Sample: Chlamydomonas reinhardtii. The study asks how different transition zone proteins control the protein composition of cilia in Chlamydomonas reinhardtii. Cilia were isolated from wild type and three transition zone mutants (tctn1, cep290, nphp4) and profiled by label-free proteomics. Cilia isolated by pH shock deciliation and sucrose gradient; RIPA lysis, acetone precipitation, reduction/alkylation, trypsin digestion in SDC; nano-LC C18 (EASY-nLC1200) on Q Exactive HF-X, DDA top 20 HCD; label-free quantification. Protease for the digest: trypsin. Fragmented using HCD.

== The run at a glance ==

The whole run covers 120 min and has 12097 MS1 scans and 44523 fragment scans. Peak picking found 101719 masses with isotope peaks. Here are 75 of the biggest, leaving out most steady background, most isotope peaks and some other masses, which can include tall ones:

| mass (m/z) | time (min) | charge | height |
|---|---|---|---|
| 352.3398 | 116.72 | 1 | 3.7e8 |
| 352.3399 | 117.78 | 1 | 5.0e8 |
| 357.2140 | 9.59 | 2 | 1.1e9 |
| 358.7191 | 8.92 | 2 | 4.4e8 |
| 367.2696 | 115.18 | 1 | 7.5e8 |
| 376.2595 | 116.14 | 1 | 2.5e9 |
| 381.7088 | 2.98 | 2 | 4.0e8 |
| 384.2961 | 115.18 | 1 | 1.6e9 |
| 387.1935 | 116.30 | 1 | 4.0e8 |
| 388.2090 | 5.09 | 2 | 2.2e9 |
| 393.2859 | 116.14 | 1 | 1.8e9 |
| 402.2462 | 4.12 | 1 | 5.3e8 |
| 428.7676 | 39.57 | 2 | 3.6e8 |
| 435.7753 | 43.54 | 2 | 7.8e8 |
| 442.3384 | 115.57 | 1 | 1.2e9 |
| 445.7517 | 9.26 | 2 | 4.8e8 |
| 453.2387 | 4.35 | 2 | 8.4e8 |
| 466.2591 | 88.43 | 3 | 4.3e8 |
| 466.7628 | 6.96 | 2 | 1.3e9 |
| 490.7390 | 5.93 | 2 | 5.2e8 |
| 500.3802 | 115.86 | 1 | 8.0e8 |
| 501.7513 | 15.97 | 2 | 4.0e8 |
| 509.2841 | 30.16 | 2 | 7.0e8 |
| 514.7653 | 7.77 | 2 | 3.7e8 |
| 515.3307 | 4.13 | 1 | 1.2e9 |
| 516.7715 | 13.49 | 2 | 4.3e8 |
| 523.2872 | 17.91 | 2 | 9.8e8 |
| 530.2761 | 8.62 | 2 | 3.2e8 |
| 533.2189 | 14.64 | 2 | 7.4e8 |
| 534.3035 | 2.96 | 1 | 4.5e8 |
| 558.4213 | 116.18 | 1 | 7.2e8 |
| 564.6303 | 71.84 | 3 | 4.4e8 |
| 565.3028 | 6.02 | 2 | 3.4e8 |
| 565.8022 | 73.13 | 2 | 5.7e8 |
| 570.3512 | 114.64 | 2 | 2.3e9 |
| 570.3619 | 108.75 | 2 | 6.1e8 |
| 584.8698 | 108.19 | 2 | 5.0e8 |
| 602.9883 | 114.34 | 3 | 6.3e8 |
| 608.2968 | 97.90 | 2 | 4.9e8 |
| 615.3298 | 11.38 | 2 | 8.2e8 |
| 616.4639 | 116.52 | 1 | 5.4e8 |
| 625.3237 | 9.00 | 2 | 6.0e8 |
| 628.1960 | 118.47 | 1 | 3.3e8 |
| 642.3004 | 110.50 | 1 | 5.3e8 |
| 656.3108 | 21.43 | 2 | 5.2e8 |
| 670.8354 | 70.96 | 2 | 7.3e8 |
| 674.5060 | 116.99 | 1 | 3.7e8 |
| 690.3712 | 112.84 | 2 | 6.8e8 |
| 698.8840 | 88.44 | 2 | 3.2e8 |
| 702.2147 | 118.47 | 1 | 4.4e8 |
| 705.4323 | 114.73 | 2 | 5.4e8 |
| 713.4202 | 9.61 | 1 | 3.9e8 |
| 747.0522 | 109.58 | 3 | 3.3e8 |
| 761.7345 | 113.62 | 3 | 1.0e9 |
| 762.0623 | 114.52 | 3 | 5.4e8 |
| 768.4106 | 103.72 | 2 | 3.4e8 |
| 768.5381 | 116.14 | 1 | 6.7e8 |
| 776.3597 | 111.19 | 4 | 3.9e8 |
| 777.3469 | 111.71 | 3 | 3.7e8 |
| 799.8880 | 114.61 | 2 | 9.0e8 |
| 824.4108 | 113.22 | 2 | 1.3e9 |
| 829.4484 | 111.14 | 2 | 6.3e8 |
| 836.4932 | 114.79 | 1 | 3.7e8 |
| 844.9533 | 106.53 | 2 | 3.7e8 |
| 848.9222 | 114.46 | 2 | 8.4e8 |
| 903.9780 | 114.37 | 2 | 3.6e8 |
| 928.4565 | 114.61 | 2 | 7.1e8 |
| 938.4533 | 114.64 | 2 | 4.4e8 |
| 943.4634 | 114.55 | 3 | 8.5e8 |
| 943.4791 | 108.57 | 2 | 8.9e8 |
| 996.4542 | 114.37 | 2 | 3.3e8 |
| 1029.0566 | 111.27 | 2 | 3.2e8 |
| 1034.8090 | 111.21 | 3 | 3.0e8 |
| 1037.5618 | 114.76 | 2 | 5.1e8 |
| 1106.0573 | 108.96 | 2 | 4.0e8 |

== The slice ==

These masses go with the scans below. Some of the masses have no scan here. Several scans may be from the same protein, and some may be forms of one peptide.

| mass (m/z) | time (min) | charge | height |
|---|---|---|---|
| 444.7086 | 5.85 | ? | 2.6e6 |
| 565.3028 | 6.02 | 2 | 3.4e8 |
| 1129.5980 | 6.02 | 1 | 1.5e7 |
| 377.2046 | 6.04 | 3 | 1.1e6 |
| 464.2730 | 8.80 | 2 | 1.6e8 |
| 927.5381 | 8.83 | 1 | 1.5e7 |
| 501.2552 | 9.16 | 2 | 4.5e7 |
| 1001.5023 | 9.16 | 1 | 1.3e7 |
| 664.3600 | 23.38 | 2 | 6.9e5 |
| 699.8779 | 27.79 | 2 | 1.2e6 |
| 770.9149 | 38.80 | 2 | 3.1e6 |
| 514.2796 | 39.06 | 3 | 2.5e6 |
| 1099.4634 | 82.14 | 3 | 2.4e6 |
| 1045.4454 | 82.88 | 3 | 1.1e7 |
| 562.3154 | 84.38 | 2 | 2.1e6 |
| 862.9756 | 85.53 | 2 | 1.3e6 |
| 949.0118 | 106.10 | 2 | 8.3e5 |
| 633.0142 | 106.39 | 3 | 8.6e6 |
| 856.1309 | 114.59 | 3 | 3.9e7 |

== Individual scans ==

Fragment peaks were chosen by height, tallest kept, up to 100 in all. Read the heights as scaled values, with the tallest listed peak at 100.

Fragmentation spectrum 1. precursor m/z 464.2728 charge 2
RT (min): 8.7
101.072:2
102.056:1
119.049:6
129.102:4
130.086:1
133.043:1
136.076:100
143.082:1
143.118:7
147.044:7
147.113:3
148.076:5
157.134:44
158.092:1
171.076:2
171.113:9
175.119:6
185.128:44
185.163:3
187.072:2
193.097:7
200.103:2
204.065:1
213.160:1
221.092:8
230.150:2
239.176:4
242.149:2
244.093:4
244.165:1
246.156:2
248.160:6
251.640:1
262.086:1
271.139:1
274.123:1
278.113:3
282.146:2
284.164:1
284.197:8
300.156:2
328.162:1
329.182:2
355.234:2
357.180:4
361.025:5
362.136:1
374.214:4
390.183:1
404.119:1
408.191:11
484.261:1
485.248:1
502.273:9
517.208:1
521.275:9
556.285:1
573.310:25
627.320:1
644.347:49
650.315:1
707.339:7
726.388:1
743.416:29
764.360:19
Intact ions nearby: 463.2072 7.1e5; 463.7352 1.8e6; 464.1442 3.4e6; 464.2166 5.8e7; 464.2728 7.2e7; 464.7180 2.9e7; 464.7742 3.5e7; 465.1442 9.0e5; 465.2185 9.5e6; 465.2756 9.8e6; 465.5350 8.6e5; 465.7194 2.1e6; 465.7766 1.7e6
ID: ALVAAQQAR (secure, 99%)
Protein: Uncharacterized protein (CHLRE_09g392867v5, A0A2K3DCH9)
Identified fragments:
  101.072 immonium Q
  143.082 int AA
  143.118 int VA-CO
  157.134 a2
  158.092 y1-NH3
  171.113 int VA
  175.119 y1
  185.128 b2
  185.163 int LV-CO
  200.103 int AQ
  213.160 int LV
  242.149 int VAA
  246.156 y2
  251.640 y4 2+
  271.139 int AAQ
  284.197 b3
  328.162 int AQQ
  355.234 b4
  374.214 y3
  484.261 y4-H2O
  485.248 y4-NH3
  502.273 y4
  556.285 y5-NH3
  573.310 y5
  627.320 y6-NH3
  644.347 y6
  726.388 y7-NH3
  743.416 y7

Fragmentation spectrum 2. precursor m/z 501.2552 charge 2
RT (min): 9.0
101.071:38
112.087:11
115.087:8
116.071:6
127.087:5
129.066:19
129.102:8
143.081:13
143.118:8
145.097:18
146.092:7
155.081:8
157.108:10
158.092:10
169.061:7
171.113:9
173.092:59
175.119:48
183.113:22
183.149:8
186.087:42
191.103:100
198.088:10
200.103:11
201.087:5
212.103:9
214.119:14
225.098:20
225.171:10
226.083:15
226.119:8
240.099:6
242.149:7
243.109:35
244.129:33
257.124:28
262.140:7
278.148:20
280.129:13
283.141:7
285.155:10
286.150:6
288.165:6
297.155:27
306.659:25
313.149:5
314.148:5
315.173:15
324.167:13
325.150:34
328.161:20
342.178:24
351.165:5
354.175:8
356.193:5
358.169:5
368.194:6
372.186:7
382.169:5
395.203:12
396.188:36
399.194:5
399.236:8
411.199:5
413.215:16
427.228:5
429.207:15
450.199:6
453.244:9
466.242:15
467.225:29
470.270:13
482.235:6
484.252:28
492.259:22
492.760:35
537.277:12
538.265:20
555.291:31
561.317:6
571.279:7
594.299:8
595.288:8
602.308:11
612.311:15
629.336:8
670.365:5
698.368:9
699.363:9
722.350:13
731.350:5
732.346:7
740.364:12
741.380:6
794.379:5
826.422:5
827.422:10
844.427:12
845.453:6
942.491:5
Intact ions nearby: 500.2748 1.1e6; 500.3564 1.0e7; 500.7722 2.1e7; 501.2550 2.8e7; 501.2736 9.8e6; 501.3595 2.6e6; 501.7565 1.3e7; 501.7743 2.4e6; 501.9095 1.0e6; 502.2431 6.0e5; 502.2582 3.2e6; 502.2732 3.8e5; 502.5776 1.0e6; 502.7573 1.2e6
ID: QNVAAAGQATA (secure, 99%)
Protein: Uncharacterized protein (CHLRE_09g392867v5, A0A2K3DCH9)
Identified fragments:
  101.071 a1
  115.087 int AA-CO
  129.066 int AG
  143.081 int AA
  143.118 int VA-CO
  158.092 int GQ-CO
  171.113 int VA
  173.092 y2-H2O
  186.087 int GQ
  191.103 y2
  200.103 int QA
  214.119 int NV
  225.098 b2-H2O
  226.083 b2-NH3
  242.149 int VAA
  243.109 b2
  244.129 y3-H2O
  257.124 int AGQ
  262.140 y3
  285.155 int NVA
  324.167 b3-H2O
  325.150 b3-NH3
  328.161 int AAGQ
  342.178 b3
  356.193 int NVAA
  372.186 y4-H2O
  395.203 b4-H2O
  396.188 b4-NH3
  413.215 b4
  429.207 y5-H2O
  466.242 b5-H2O
  467.225 b5-NH3
  484.252 b5
  537.277 b6-H2O
  538.265 b6-NH3
  555.291 b6
  571.279 y7-H2O
  594.299 b7-H2O
  595.288 b7-NH3
  612.311 b7
  740.364 b8
  794.379 b9-NH3

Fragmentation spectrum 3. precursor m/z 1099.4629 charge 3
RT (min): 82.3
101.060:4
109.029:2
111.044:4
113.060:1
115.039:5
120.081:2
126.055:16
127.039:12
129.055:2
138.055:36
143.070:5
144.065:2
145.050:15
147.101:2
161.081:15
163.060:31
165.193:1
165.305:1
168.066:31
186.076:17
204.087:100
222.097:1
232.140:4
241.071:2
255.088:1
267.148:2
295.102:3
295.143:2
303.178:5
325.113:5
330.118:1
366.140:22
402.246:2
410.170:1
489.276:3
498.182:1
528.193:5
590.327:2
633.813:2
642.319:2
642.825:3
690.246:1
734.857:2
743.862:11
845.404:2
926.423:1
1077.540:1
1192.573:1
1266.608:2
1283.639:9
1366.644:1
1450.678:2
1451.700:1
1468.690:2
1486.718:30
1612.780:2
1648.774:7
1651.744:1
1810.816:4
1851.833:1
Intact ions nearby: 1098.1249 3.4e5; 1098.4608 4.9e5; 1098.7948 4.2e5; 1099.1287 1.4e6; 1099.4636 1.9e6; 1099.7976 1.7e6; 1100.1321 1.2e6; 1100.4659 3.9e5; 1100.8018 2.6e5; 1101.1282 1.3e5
ID: FFDGLNTSVAGR, glycosylated (about 2013 Da of glycan, composition uncertain) (probable, 90%)
Protein: Uncharacterized protein (CHLRE_09g392867v5, A0A2K3DCH9)
Identified fragments:
  120.081 immonium F
  138.055 oxonium HexNAc fragment
  144.065 oxonium HexNAc fragment
  168.066 oxonium HexNAc-2H2O
  186.076 oxonium HexNAc-H2O
  204.087 oxonium HexNAc
  232.140 y2
  267.148 a2
  295.143 b2
  303.178 y3
  366.140 oxonium HexHexNAc
  402.246 y4
  410.170 b3
  489.276 y5
  528.193 oxonium Hex2HexNAc
  590.327 y6
  642.319 Y0 2+
  642.825 Y0 2+ iso1
  743.862 Y1 2+
  845.404 Y2 2+
  926.423 Y3 2+
  1283.639 Y0
  1486.718 Y1
  1851.833 Y3

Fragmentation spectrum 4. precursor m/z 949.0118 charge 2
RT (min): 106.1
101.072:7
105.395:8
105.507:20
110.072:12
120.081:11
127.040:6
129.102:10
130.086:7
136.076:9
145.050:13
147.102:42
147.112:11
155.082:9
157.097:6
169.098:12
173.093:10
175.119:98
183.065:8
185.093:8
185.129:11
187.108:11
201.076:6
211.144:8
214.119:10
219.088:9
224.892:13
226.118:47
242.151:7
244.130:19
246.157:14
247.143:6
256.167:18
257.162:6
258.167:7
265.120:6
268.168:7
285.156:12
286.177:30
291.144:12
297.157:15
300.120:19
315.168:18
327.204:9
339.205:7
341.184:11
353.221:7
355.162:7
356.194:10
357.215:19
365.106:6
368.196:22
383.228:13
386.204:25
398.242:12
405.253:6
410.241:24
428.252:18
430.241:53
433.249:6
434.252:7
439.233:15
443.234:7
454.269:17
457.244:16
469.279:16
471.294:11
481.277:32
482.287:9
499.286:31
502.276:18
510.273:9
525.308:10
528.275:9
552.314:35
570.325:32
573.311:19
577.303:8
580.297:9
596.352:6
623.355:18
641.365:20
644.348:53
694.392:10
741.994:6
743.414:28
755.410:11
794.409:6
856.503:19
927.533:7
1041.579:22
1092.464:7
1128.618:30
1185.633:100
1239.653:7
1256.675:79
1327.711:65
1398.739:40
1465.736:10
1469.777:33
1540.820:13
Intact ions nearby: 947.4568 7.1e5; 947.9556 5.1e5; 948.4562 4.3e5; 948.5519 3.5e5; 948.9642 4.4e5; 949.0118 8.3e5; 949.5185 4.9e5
Compared with scan 1, the neutral mass is about 969.48 Da heavier. The peaks in common include that scan's y1, y2, y4, y5, y6 and y7.
ID: ATALAAAAAGSNALVAAQQAR (probable, 90%)
Protein: Uncharacterized protein (CHLRE_09g392867v5, A0A2K3DCH9)
Identified fragments:
  101.072 immonium Q
  155.082 b2-H2O
  173.093 b2
  175.119 y1
  185.129 int AL
  214.119 int AAA
  226.118 b3-H2O
  242.151 int VAA
  244.130 b3
  246.157 y2
  256.167 int ALA
  268.168 int TAL-H2O
  285.156 int AAAA
  286.177 int TAL
  327.204 int ALAA
  339.205 b4-H2O
  357.215 b4
  386.204 int SNAL
  398.242 int NALV
  410.241 b5-H2O
  428.252 b5
  471.294 a6
  481.277 b6-H2O
  499.286 b6
  502.276 y4
  552.314 b7-H2O
  570.325 b7
  573.311 y5
  623.355 b8-H2O
  641.365 b8
  644.348 y6
  694.392 b9-H2O
  743.414 y7
  856.503 y8
  927.533 y9
  1041.579 y10
  1128.618 y11
  1185.633 y12
  1239.653 y13-NH3
  1256.675 y13
  1327.711 y14
  1398.739 y15
  1469.777 y16
  1540.820 y17

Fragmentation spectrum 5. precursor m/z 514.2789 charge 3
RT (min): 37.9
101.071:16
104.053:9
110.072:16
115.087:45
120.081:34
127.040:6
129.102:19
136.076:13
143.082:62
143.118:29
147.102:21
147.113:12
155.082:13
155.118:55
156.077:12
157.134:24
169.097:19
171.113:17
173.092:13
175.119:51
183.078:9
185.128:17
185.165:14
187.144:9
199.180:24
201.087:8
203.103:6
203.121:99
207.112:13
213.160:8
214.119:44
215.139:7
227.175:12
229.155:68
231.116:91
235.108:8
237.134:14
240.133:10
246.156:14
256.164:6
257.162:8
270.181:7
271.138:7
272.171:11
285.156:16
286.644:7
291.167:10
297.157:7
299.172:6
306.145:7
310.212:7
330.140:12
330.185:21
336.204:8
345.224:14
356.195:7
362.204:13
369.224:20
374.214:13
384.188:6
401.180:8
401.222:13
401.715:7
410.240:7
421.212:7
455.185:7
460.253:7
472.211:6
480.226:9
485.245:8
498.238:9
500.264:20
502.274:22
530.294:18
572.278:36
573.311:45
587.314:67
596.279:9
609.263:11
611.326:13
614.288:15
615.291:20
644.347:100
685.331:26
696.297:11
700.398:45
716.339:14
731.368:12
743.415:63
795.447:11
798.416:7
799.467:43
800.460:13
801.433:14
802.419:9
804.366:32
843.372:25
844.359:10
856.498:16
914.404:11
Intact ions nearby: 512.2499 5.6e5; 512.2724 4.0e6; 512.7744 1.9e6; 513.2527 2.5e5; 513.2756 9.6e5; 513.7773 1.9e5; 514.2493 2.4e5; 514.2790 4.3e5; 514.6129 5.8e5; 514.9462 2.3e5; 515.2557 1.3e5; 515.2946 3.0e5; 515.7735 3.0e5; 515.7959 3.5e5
Against scan 4, this peptide measures about 356.19 Da lighter. Shared peaks include scan 4's y1, y2, y4, y5, y6, y7 and y8.
ID: AAAAAGSNALVAAQQAR (secure, 99%)
Protein: Uncharacterized protein (CHLRE_09g392867v5, A0A2K3DCH9)
Identified fragments:
  101.071 immonium Q
  115.087 a2
  143.082 b2
  175.119 y1
  214.119 b3
  246.156 y2
  257.162 a4
  271.138 int AAQ
  285.156 b4
  299.172 int NAL
  330.140 int AGSN
  356.195 b5
  374.214 y3
  485.245 y4-NH3
  502.274 y4
  573.311 y5
  596.279 b8-H2O
  614.288 b8
  644.347 y6
  685.331 b9
  743.415 y7
  798.416 b10
  856.498 y8

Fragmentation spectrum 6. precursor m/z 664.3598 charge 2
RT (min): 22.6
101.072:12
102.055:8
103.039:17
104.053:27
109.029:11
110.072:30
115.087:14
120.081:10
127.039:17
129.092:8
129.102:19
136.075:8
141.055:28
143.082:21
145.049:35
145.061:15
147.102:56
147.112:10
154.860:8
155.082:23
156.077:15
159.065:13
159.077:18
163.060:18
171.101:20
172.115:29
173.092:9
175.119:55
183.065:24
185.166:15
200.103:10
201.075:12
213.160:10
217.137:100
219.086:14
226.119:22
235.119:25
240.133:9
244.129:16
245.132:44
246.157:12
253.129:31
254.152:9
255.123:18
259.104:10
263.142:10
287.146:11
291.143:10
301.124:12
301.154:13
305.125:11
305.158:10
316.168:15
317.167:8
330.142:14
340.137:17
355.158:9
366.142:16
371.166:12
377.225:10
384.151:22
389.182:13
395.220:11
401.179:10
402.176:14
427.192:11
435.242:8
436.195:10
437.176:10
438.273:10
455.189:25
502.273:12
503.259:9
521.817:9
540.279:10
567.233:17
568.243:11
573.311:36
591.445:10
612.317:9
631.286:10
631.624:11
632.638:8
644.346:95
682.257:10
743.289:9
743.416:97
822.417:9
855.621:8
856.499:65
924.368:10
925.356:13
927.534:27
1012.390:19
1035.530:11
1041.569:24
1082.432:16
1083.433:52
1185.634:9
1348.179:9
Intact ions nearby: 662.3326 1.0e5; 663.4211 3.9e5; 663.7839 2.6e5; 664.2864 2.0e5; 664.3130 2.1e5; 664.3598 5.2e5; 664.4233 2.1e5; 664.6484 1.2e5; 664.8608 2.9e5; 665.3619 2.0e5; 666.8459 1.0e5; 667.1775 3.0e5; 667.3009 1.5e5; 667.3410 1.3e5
Relative to scan 5, the neutral mass is about 213.11 Da lighter. The peaks in common include scan 5's b2, y1, y2, y4, y5, y6, y7 and y8. Shifted by that mass: that scan's b8 to 401.179 (b5 here).
ID: AAGSNALVAAQQAR (secure, 99%)
Protein: Uncharacterized protein (CHLRE_09g392867v5, A0A2K3DCH9)
Identified fragments:
  101.072 immonium Q
  115.087 a2
  143.082 b2
  175.119 y1
  200.103 b3
  246.157 y2
  259.104 int GSN
  330.142 int AGSN
  384.151 b5-NH3
  401.179 b5
  455.189 b6-NH3
  502.273 y4
  573.311 y5
  644.346 y6
  743.416 y7
  856.499 y8
  927.534 y9
  1041.569 y10
  1185.634 y12

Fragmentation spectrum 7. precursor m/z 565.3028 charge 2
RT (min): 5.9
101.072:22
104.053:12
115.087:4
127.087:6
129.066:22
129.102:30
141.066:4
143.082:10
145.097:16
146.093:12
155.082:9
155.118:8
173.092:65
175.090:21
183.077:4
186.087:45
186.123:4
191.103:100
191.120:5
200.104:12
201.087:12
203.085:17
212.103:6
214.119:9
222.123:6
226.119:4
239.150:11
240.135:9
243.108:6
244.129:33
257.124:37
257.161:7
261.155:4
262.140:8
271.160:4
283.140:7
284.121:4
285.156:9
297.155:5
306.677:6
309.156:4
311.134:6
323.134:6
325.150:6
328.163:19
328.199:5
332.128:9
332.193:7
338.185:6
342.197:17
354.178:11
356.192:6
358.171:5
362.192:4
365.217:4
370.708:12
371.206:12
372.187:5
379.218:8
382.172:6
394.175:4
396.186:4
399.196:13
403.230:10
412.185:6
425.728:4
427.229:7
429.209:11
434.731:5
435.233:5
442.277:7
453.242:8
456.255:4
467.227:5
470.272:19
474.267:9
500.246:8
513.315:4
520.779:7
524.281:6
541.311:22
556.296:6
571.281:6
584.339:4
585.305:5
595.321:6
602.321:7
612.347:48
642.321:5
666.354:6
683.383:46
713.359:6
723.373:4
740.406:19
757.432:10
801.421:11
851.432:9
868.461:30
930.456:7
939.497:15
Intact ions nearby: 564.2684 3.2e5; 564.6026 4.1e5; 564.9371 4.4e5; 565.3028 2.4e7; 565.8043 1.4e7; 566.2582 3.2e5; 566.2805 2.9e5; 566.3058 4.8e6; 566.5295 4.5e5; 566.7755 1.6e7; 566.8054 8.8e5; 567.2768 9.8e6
Relative to scan 2, the neutral mass is about 128.10 Da heavier. Shared peaks include that scan's y2 and y3. Shifted by that mass: that scan's b2 to 371.206 (b3 here), b3 to 470.272 (b4 here), b4 to 541.311 (b5 here), b5 to 612.347 (b6 here), b6 to 683.383 (b7 here).
ID: KQNVAAAGQATA (secure, 99%)
Protein: Uncharacterized protein (CHLRE_09g392867v5, A0A2K3DCH9)
Identified fragments:
  101.072 immonium Q
  115.087 int AA-CO
  129.066 int AG
  143.082 int AA
  173.092 y2-H2O
  186.087 int GQ
  186.123 int NV-CO
  191.103 y2
  200.104 int QA
  214.119 int NV
  239.150 b2-H2O
  240.135 b2-NH3
  243.108 int QN
  244.129 y3-H2O
  257.124 int AGQ
  257.161 b2
  262.140 y3
  285.156 int NVA
  306.677 b6 2+
  328.163 int AAGQ
  342.197 b7 2+
  354.178 b3-NH3
  356.192 int NVAA
  358.171 int GQAT
  362.192 b8-NH3 2+
  370.708 b8 2+
  371.206 b3
  372.187 y4-H2O
  425.728 b9-H2O 2+
  429.209 y5-H2O
  434.731 b9 2+
  435.233 b9 2+ iso1
  442.277 a4
  453.242 b4-NH3
  470.272 b4
  500.246 y6-H2O
  513.315 a5
  520.779 b11 2+
  524.281 b5-NH3
  541.311 b5
  556.296 p-H2O 2+
  571.281 y7-H2O
  595.321 b6-NH3
  612.347 b6
  642.321 y8-H2O
  666.354 b7-NH3
  683.383 b7
  723.373 b8-NH3
  740.406 b8
  851.432 b9-NH3
  868.461 b9
  939.497 b10

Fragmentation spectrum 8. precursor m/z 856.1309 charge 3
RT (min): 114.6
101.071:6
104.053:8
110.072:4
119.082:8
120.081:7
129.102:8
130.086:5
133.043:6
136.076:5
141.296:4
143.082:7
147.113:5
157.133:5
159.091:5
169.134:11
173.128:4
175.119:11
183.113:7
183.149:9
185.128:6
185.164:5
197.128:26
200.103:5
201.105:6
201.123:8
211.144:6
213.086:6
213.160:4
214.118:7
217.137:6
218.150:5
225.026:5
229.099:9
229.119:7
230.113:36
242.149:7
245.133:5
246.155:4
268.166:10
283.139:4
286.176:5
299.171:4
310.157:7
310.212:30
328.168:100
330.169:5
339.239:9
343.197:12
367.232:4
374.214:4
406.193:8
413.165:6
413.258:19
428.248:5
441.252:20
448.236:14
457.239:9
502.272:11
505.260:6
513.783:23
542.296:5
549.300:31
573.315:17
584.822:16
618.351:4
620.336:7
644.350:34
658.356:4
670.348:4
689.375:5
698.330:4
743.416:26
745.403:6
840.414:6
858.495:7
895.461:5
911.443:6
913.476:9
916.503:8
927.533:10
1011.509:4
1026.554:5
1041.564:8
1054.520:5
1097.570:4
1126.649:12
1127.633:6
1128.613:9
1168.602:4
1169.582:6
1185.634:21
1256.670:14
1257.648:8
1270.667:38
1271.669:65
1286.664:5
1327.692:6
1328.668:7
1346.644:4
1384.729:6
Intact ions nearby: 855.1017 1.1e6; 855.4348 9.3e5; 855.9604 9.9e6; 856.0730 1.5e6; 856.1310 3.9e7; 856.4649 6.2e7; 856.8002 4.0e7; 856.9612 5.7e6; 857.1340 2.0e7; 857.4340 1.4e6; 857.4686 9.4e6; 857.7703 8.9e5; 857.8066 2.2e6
Compared with scan 4, the neutral mass is about 669.36 Da heavier. Recurring here: that scan's y5, y6, y7, y9, y11, y12, y13 and y14. Shifted by that mass: that scan's b3 to 913.476 (b9 here), b4 to 1026.554 (b10 here).
ID: TQLQAQATALAAAAAGSNALVAAQQAR (secure, 99%)
Protein: Uncharacterized protein (CHLRE_09g392867v5, A0A2K3DCH9)
Identified fragments:
  101.071 immonium Q
  175.119 y1
  200.103 int AAG
  213.086 b2-NH3
  214.118 int AAA
  230.113 b2
  242.149 int VAA
  246.155 y2
  268.166 int TAL-H2O
  286.176 int TAL
  299.171 int NAL
  343.197 b3
  374.214 y3
  502.272 y4
  542.296 b5
  573.315 y5
  644.350 y6
  670.348 b6
  743.416 y7
  895.461 b9-H2O
  913.476 b9
  927.533 y9
  1026.554 b10
  1128.613 y11
  1168.602 y12-NH3
  1185.634 y12
  1256.670 y13
  1327.692 y14

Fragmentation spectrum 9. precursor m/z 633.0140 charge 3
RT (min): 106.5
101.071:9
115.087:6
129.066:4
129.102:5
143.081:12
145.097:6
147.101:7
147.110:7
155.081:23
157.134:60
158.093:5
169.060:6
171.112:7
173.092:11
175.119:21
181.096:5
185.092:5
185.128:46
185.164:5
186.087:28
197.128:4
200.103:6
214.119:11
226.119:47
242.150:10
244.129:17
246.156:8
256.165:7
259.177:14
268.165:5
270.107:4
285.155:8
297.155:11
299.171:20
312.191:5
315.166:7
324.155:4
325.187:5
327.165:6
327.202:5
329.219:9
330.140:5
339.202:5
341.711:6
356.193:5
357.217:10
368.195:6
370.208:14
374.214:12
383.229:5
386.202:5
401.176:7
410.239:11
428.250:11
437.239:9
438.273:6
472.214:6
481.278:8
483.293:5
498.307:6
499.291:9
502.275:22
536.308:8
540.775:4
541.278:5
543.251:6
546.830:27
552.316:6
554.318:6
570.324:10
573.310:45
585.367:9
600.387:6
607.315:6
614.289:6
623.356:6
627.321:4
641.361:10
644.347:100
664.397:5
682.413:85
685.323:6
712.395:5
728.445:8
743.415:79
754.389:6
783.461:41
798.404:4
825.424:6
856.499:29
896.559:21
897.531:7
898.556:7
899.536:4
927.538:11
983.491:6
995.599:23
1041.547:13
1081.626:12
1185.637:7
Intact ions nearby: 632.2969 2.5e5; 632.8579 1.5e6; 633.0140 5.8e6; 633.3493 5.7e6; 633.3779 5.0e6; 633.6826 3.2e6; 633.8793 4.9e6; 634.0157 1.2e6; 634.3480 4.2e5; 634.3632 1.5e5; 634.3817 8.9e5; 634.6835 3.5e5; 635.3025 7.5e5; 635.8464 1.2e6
Same neutral mass as scan 4, in a different charge state and at about the same time. Recurring here: scan 4's y2, y4, y5, y6, y7, y8, y9 and y12.
ID: ATALAAAAAGSNALVAAQQAR (secure, 99%)
Protein: Uncharacterized protein (CHLRE_09g392867v5, A0A2K3DCH9)
Identified fragments:
  101.071 immonium Q
  115.087 int AA-CO
  129.066 int AG
  143.081 int AA
  145.097 a2
  155.081 b2-H2O
  157.134 int AL-CO
  158.093 y1-NH3
  171.112 int VA
  173.092 b2
  175.119 y1
  185.128 int AL
  186.087 int NA
  200.103 int AQ
  214.119 int AAA
  226.119 b3-H2O
  242.150 int VAA
  244.129 b3
  246.156 y2
  256.165 int ALA
  285.155 int AAAA
  299.171 int NAL
  327.202 int ALAA
  329.219 a4
  330.140 int AGSN
  339.202 b4-H2O
  357.217 b4
  370.208 int VAAQ
  374.214 y3
  386.202 int SNAL
  410.239 b5-H2O
  428.250 b5
  481.278 b6-H2O
  499.291 b6
  502.275 y4
  552.316 b7-H2O
  570.324 b7
  573.310 y5
  623.356 b8-H2O
  627.321 y6-NH3
  641.361 b8
  644.347 y6
  712.395 b9
  743.415 y7
  856.499 y8
  927.538 y9
  1185.637 y12

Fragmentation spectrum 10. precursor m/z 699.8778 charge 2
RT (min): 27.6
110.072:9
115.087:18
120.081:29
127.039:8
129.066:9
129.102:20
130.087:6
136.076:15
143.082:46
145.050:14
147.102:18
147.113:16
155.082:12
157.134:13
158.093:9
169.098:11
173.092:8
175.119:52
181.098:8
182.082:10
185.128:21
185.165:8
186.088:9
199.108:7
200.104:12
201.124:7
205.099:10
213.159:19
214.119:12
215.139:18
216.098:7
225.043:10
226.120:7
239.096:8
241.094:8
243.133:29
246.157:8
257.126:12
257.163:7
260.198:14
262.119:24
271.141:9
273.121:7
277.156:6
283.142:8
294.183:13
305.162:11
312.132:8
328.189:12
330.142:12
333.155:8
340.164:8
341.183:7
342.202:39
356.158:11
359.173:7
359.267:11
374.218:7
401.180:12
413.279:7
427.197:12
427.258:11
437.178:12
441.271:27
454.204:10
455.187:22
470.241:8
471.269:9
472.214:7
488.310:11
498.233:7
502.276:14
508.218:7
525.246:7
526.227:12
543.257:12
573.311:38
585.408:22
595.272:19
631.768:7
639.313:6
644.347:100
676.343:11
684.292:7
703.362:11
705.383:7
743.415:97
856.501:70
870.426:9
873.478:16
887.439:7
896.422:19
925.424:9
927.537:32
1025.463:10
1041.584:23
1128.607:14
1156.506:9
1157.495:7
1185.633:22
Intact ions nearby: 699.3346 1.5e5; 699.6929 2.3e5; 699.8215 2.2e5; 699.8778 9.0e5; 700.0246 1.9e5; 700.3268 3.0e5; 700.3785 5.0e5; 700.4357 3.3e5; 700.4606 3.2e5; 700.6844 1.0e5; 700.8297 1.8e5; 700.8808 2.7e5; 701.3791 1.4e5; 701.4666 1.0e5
Against scan 6, the neutral mass is about 71.04 Da heavier. Recurring here: that scan's y4, y5, y6, y7, y8, y9, y10 and y12. Shifted by that mass: that scan's b3 to 271.141 (b4 here), b5 to 472.214 (b6 here).
ID: AAAGSNALVAAQQAR (secure, 99%)
Protein: Uncharacterized protein (CHLRE_09g392867v5, A0A2K3DCH9)
Identified fragments:
  115.087 a2
  129.066 int AG
  143.082 b2
  157.134 int AL-CO
  158.093 y1-NH3
  175.119 y1
  185.128 int AL
  185.165 int LV-CO
  186.088 int NA
  200.104 int AQ
  213.159 int LV
  214.119 b3
  216.098 int AGS
  246.157 y2
  257.126 int QQ
  271.141 b4
  273.121 int SNA
  330.142 int AGSN
  340.164 b5-H2O
  374.218 y3
  454.204 b6-H2O
  455.187 b6-NH3
  472.214 b6
  502.276 y4
  525.246 b7-H2O
  526.227 b7-NH3
  543.257 b7
  573.311 y5
  639.313 b8-NH3
  644.347 y6
  743.415 y7
  856.501 y8
  927.537 y9
  1041.584 y10
  1128.607 y11
  1185.633 y12

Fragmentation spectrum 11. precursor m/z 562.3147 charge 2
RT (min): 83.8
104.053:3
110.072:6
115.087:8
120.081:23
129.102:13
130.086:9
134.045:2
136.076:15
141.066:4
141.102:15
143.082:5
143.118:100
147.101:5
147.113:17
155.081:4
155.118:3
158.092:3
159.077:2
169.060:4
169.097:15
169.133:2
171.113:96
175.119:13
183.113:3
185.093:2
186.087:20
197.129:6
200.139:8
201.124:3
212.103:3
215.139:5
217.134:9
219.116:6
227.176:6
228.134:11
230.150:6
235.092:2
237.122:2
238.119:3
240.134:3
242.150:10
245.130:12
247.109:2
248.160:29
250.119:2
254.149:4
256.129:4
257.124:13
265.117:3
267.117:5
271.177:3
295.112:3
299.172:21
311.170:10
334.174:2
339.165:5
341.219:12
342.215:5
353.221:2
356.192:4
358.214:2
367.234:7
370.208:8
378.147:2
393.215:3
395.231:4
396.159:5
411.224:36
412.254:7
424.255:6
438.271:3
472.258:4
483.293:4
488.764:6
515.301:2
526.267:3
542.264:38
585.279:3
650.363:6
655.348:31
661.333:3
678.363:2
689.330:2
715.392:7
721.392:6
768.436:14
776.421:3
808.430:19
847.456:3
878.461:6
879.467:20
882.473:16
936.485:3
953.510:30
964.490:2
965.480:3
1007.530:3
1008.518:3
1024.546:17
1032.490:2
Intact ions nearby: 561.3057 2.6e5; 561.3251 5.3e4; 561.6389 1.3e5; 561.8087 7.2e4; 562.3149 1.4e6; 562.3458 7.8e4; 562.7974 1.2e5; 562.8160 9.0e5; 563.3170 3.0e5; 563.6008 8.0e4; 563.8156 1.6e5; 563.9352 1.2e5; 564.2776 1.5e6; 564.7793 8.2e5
ID: VAANLLMYTK (secure, 99%)
Protein: Uncharacterized protein (CHLRE_09g392867v5, A0A2K3DCH9)
Identified fragments:
  104.053 immonium M
  115.087 int AA-CO
  129.102 y1-H2O
  130.086 y1-NH3
  136.076 immonium Y
  143.082 int AA
  143.118 a2
  147.113 y1
  158.092 int AN-CO
  171.113 b2
  186.087 int AN
  200.139 int NL-CO
  227.176 int LL
  228.134 int NL
  230.150 y2-H2O
  237.122 int YT-CO
  242.150 b3
  245.130 int LM
  247.109 int YT-H2O
  248.160 y2
  257.124 int AAN
  265.117 int YT
  267.117 int MY-CO
  295.112 int MY
  299.172 int ANL
  339.165 b4-NH3
  341.219 int NLL
  356.192 b4
  358.214 int LLM
  370.208 int AANL
  378.147 int MYT-H2O
  393.215 y3-H2O
  396.159 int MYT
  411.224 y3
  412.254 int ANLL
  472.258 int NLLM
  542.264 y4
  655.348 y5
  768.436 y6
  882.473 y7
  936.485 y8-NH3
  953.510 y8
  1007.530 y9-NH3
  1024.546 y9

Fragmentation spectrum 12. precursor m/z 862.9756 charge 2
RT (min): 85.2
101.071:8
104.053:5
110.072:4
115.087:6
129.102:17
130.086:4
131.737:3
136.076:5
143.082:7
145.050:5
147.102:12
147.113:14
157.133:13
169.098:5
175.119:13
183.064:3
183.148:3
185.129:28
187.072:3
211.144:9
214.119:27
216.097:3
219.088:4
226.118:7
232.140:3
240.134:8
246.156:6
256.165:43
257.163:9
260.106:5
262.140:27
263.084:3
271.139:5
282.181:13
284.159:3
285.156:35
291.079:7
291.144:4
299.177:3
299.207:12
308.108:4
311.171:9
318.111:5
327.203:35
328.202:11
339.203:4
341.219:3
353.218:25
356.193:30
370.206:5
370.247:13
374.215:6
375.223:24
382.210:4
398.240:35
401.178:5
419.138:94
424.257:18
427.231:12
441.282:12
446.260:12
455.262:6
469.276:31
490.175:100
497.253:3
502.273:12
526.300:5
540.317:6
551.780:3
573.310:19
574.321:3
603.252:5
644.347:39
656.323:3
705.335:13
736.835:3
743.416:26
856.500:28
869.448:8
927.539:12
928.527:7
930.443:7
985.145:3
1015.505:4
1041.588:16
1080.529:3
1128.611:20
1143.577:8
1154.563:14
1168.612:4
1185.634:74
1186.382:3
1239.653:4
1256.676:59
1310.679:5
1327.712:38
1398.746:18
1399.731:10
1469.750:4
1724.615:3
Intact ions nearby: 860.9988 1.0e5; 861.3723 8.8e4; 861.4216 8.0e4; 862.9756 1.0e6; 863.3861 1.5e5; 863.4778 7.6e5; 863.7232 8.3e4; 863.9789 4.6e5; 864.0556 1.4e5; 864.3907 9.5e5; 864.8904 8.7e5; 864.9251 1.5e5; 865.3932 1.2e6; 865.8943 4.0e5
Compared with scan 4, the neutral mass is about 172.07 Da lighter. The peaks in common include scan 4's y8, y9, y10, y11, y12, y13, y14 and y15.
ID: ALAAAAAGSNALVAAQQAR (secure, 99%)
Protein: Uncharacterized protein (CHLRE_09g392867v5, A0A2K3DCH9)
Identified fragments:
  101.071 immonium Q
  115.087 int AA-CO
  143.082 int AA
  157.133 a2
  175.119 y1
  185.129 b2
  214.119 int AAA
  216.097 int AGS
  246.156 y2
  256.165 b3
  271.139 int AAQ
  285.156 int AAAA
  299.207 a4
  327.203 b4
  370.206 int VAAQ
  370.247 a5
  374.215 y3
  398.240 b5
  441.282 a6
  469.276 b6
  502.273 y4
  540.317 b7
  573.310 y5
  644.347 y6
  743.416 y7
  856.500 y8
  869.448 b11
  927.539 y9
  1041.588 y10
  1128.611 y11
  1168.612 y12-NH3
  1185.634 y12
  1239.653 y13-NH3
  1256.676 y13
  1310.679 y14-NH3
  1327.712 y14
  1398.746 y15

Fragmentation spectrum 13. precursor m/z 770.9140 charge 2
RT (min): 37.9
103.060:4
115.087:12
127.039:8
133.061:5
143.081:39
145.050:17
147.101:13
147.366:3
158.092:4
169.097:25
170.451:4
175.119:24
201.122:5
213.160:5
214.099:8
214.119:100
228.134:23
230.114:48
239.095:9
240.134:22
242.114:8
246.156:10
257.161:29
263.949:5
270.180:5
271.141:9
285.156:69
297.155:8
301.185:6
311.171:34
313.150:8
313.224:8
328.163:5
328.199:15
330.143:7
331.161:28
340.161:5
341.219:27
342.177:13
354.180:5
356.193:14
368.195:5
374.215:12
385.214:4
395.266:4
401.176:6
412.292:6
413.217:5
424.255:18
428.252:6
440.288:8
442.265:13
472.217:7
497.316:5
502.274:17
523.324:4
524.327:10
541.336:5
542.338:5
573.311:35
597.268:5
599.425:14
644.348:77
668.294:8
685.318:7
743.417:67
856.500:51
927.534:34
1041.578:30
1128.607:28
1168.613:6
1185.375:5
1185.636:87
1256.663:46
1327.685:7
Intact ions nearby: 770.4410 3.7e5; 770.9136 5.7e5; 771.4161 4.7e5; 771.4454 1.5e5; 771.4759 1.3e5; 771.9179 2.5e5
Same neutral mass as scan 5, in a different charge state and at about the same time. Recurring here: scan 5's y1, y2, y3, y4, y5, y6, y7 and y8.
ID: AAAAAGSNALVAAQQAR (secure, 99%)
Protein: Uncharacterized protein (CHLRE_09g392867v5, A0A2K3DCH9)
Identified fragments:
  115.087 a2
  143.081 b2
  158.092 y1-NH3
  175.119 y1
  213.160 int LV
  214.119 b3
  246.156 y2
  257.161 a4
  271.141 int AAQ
  285.156 b4
  328.163 int AQQ
  328.199 a5
  330.143 int AGSN
  356.193 b5
  374.215 y3
  413.217 b6
  502.274 y4
  573.311 y5
  597.268 b8-NH3
  644.348 y6
  668.294 b9-NH3
  743.417 y7
  856.500 y8
  927.534 y9
  1041.578 y10
  1128.607 y11
  1168.613 y12-NH3
  1185.636 y12
  1256.663 y13

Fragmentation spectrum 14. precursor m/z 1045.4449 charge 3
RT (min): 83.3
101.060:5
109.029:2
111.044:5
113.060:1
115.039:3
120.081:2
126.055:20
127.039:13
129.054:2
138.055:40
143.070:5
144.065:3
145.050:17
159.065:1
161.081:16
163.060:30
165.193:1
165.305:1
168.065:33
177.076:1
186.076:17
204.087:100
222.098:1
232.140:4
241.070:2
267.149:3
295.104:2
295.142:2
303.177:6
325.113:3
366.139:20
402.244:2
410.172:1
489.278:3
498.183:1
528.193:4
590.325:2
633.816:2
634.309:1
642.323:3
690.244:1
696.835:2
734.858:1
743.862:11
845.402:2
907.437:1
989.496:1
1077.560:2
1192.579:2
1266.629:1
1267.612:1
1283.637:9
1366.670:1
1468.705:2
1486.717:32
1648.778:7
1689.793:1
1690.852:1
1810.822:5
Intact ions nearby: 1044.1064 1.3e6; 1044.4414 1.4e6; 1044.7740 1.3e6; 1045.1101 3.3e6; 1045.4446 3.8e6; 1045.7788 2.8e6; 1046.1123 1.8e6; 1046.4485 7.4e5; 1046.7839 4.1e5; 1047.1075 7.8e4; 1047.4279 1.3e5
ID: FFDGLNTSVAGR with an N-glycan of about 1851 Da, composition not settled (probable, 90%)
Protein: Uncharacterized protein (CHLRE_09g392867v5, A0A2K3DCH9)
Identified fragments:
  120.081 immonium F
  138.055 oxonium HexNAc fragment
  144.065 oxonium HexNAc fragment
  168.065 oxonium HexNAc-2H2O
  186.076 oxonium HexNAc-H2O
  204.087 oxonium HexNAc
  232.140 y2
  267.149 a2
  295.142 b2
  303.177 y3
  366.139 oxonium HexHexNAc
  402.244 y4
  410.172 b3
  489.278 y5
  528.193 oxonium Hex2HexNAc
  590.325 y6
  642.323 Y0 2+
  743.862 Y1 2+
  845.402 Y2 2+
  989.496 y10
  1283.637 Y0
  1486.717 Y1
  1689.793 Y2

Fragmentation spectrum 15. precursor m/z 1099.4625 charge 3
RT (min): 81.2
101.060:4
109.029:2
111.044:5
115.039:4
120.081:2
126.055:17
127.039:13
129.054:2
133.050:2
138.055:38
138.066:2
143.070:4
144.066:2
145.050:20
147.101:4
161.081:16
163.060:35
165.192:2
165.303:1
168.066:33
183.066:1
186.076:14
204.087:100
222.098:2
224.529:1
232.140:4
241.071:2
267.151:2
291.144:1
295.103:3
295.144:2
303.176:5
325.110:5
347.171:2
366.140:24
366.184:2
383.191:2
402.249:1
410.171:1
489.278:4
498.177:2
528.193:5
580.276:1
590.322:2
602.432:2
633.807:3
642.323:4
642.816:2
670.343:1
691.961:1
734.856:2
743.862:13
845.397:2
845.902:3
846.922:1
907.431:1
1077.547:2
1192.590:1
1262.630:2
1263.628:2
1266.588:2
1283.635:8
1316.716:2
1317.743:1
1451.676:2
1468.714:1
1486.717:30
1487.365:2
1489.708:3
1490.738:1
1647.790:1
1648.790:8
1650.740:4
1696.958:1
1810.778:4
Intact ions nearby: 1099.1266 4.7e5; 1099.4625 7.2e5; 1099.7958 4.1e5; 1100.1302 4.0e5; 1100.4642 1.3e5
ID: FFDGLNTSVAGR plus an N-glycan near 2013 Da; its composition is open (probable, 90%)
Protein: Uncharacterized protein (CHLRE_09g392867v5, A0A2K3DCH9)
Identified fragments:
  120.081 immonium F
  138.055 oxonium HexNAc fragment
  144.066 oxonium HexNAc fragment
  168.066 oxonium HexNAc-2H2O
  186.076 oxonium HexNAc-H2O
  204.087 oxonium HexNAc
  232.140 y2
  267.151 a2
  295.144 b2
  303.176 y3
  366.140 oxonium HexHexNAc
  402.249 y4
  410.171 b3
  489.278 y5
  528.193 oxonium Hex2HexNAc
  580.276 b5
  590.322 y6
  642.323 Y0 2+
  743.862 Y1 2+
  845.397 Y2 2+
  845.902 Y2 2+ iso1
  1283.635 Y0
  1486.717 Y1

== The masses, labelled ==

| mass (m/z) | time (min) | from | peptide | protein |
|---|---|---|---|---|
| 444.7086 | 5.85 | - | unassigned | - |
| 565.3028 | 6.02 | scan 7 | KQNVAAAGQATA | Uncharacterized protein (A0A2K3DCH9) |
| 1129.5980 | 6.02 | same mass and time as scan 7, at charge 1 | KQNVAAAGQATA | Uncharacterized protein (A0A2K3DCH9) |
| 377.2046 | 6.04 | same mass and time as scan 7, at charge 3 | KQNVAAAGQATA | Uncharacterized protein (A0A2K3DCH9) |
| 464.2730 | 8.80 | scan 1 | ALVAAQQAR | Uncharacterized protein (A0A2K3DCH9) |
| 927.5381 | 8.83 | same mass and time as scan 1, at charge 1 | ALVAAQQAR | Uncharacterized protein (A0A2K3DCH9) |
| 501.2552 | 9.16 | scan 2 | QNVAAAGQATA | Uncharacterized protein (A0A2K3DCH9) |
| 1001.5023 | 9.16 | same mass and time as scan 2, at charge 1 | QNVAAAGQATA | Uncharacterized protein (A0A2K3DCH9) |
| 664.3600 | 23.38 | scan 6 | AAGSNALVAAQQAR | Uncharacterized protein (A0A2K3DCH9) |
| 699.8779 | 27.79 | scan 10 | AAAGSNALVAAQQAR | Uncharacterized protein (A0A2K3DCH9) |
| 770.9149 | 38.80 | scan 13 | AAAAAGSNALVAAQQAR | Uncharacterized protein (A0A2K3DCH9) |
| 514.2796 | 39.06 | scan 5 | AAAAAGSNALVAAQQAR | Uncharacterized protein (A0A2K3DCH9) |
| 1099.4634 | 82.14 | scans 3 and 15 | FFDGLNTSVAGR plus an N-glycan near 2013 Da; its composition is open | Uncharacterized protein (A0A2K3DCH9) |
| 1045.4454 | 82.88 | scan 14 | FFDGLNTSVAGR plus an N-glycan near 1851 Da; its composition is open | Uncharacterized protein (A0A2K3DCH9) |
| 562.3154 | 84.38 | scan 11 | VAANLLMYTK | Uncharacterized protein (A0A2K3DCH9) |
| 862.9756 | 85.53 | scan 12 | ALAAAAAGSNALVAAQQAR | Uncharacterized protein (A0A2K3DCH9) |
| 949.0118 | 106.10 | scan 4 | ATALAAAAAGSNALVAAQQAR | Uncharacterized protein (A0A2K3DCH9) |
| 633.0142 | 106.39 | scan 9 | ATALAAAAAGSNALVAAQQAR | Uncharacterized protein (A0A2K3DCH9) |
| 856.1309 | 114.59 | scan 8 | TQLQAQATALAAAAAGSNALVAAQQAR | Uncharacterized protein (A0A2K3DCH9) |

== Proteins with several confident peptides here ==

- Scans 1, 2, 3, 4, 5, 6, 7, 8, 9, 10, 11, 12, 13, 14 and 15: 11 peptides of Uncharacterized protein (CHLRE_09g392867v5, A0A2K3DCH9). These scans cover residues 4141-4162, 4228-4254 and 4378-4389 of its 4389 residues.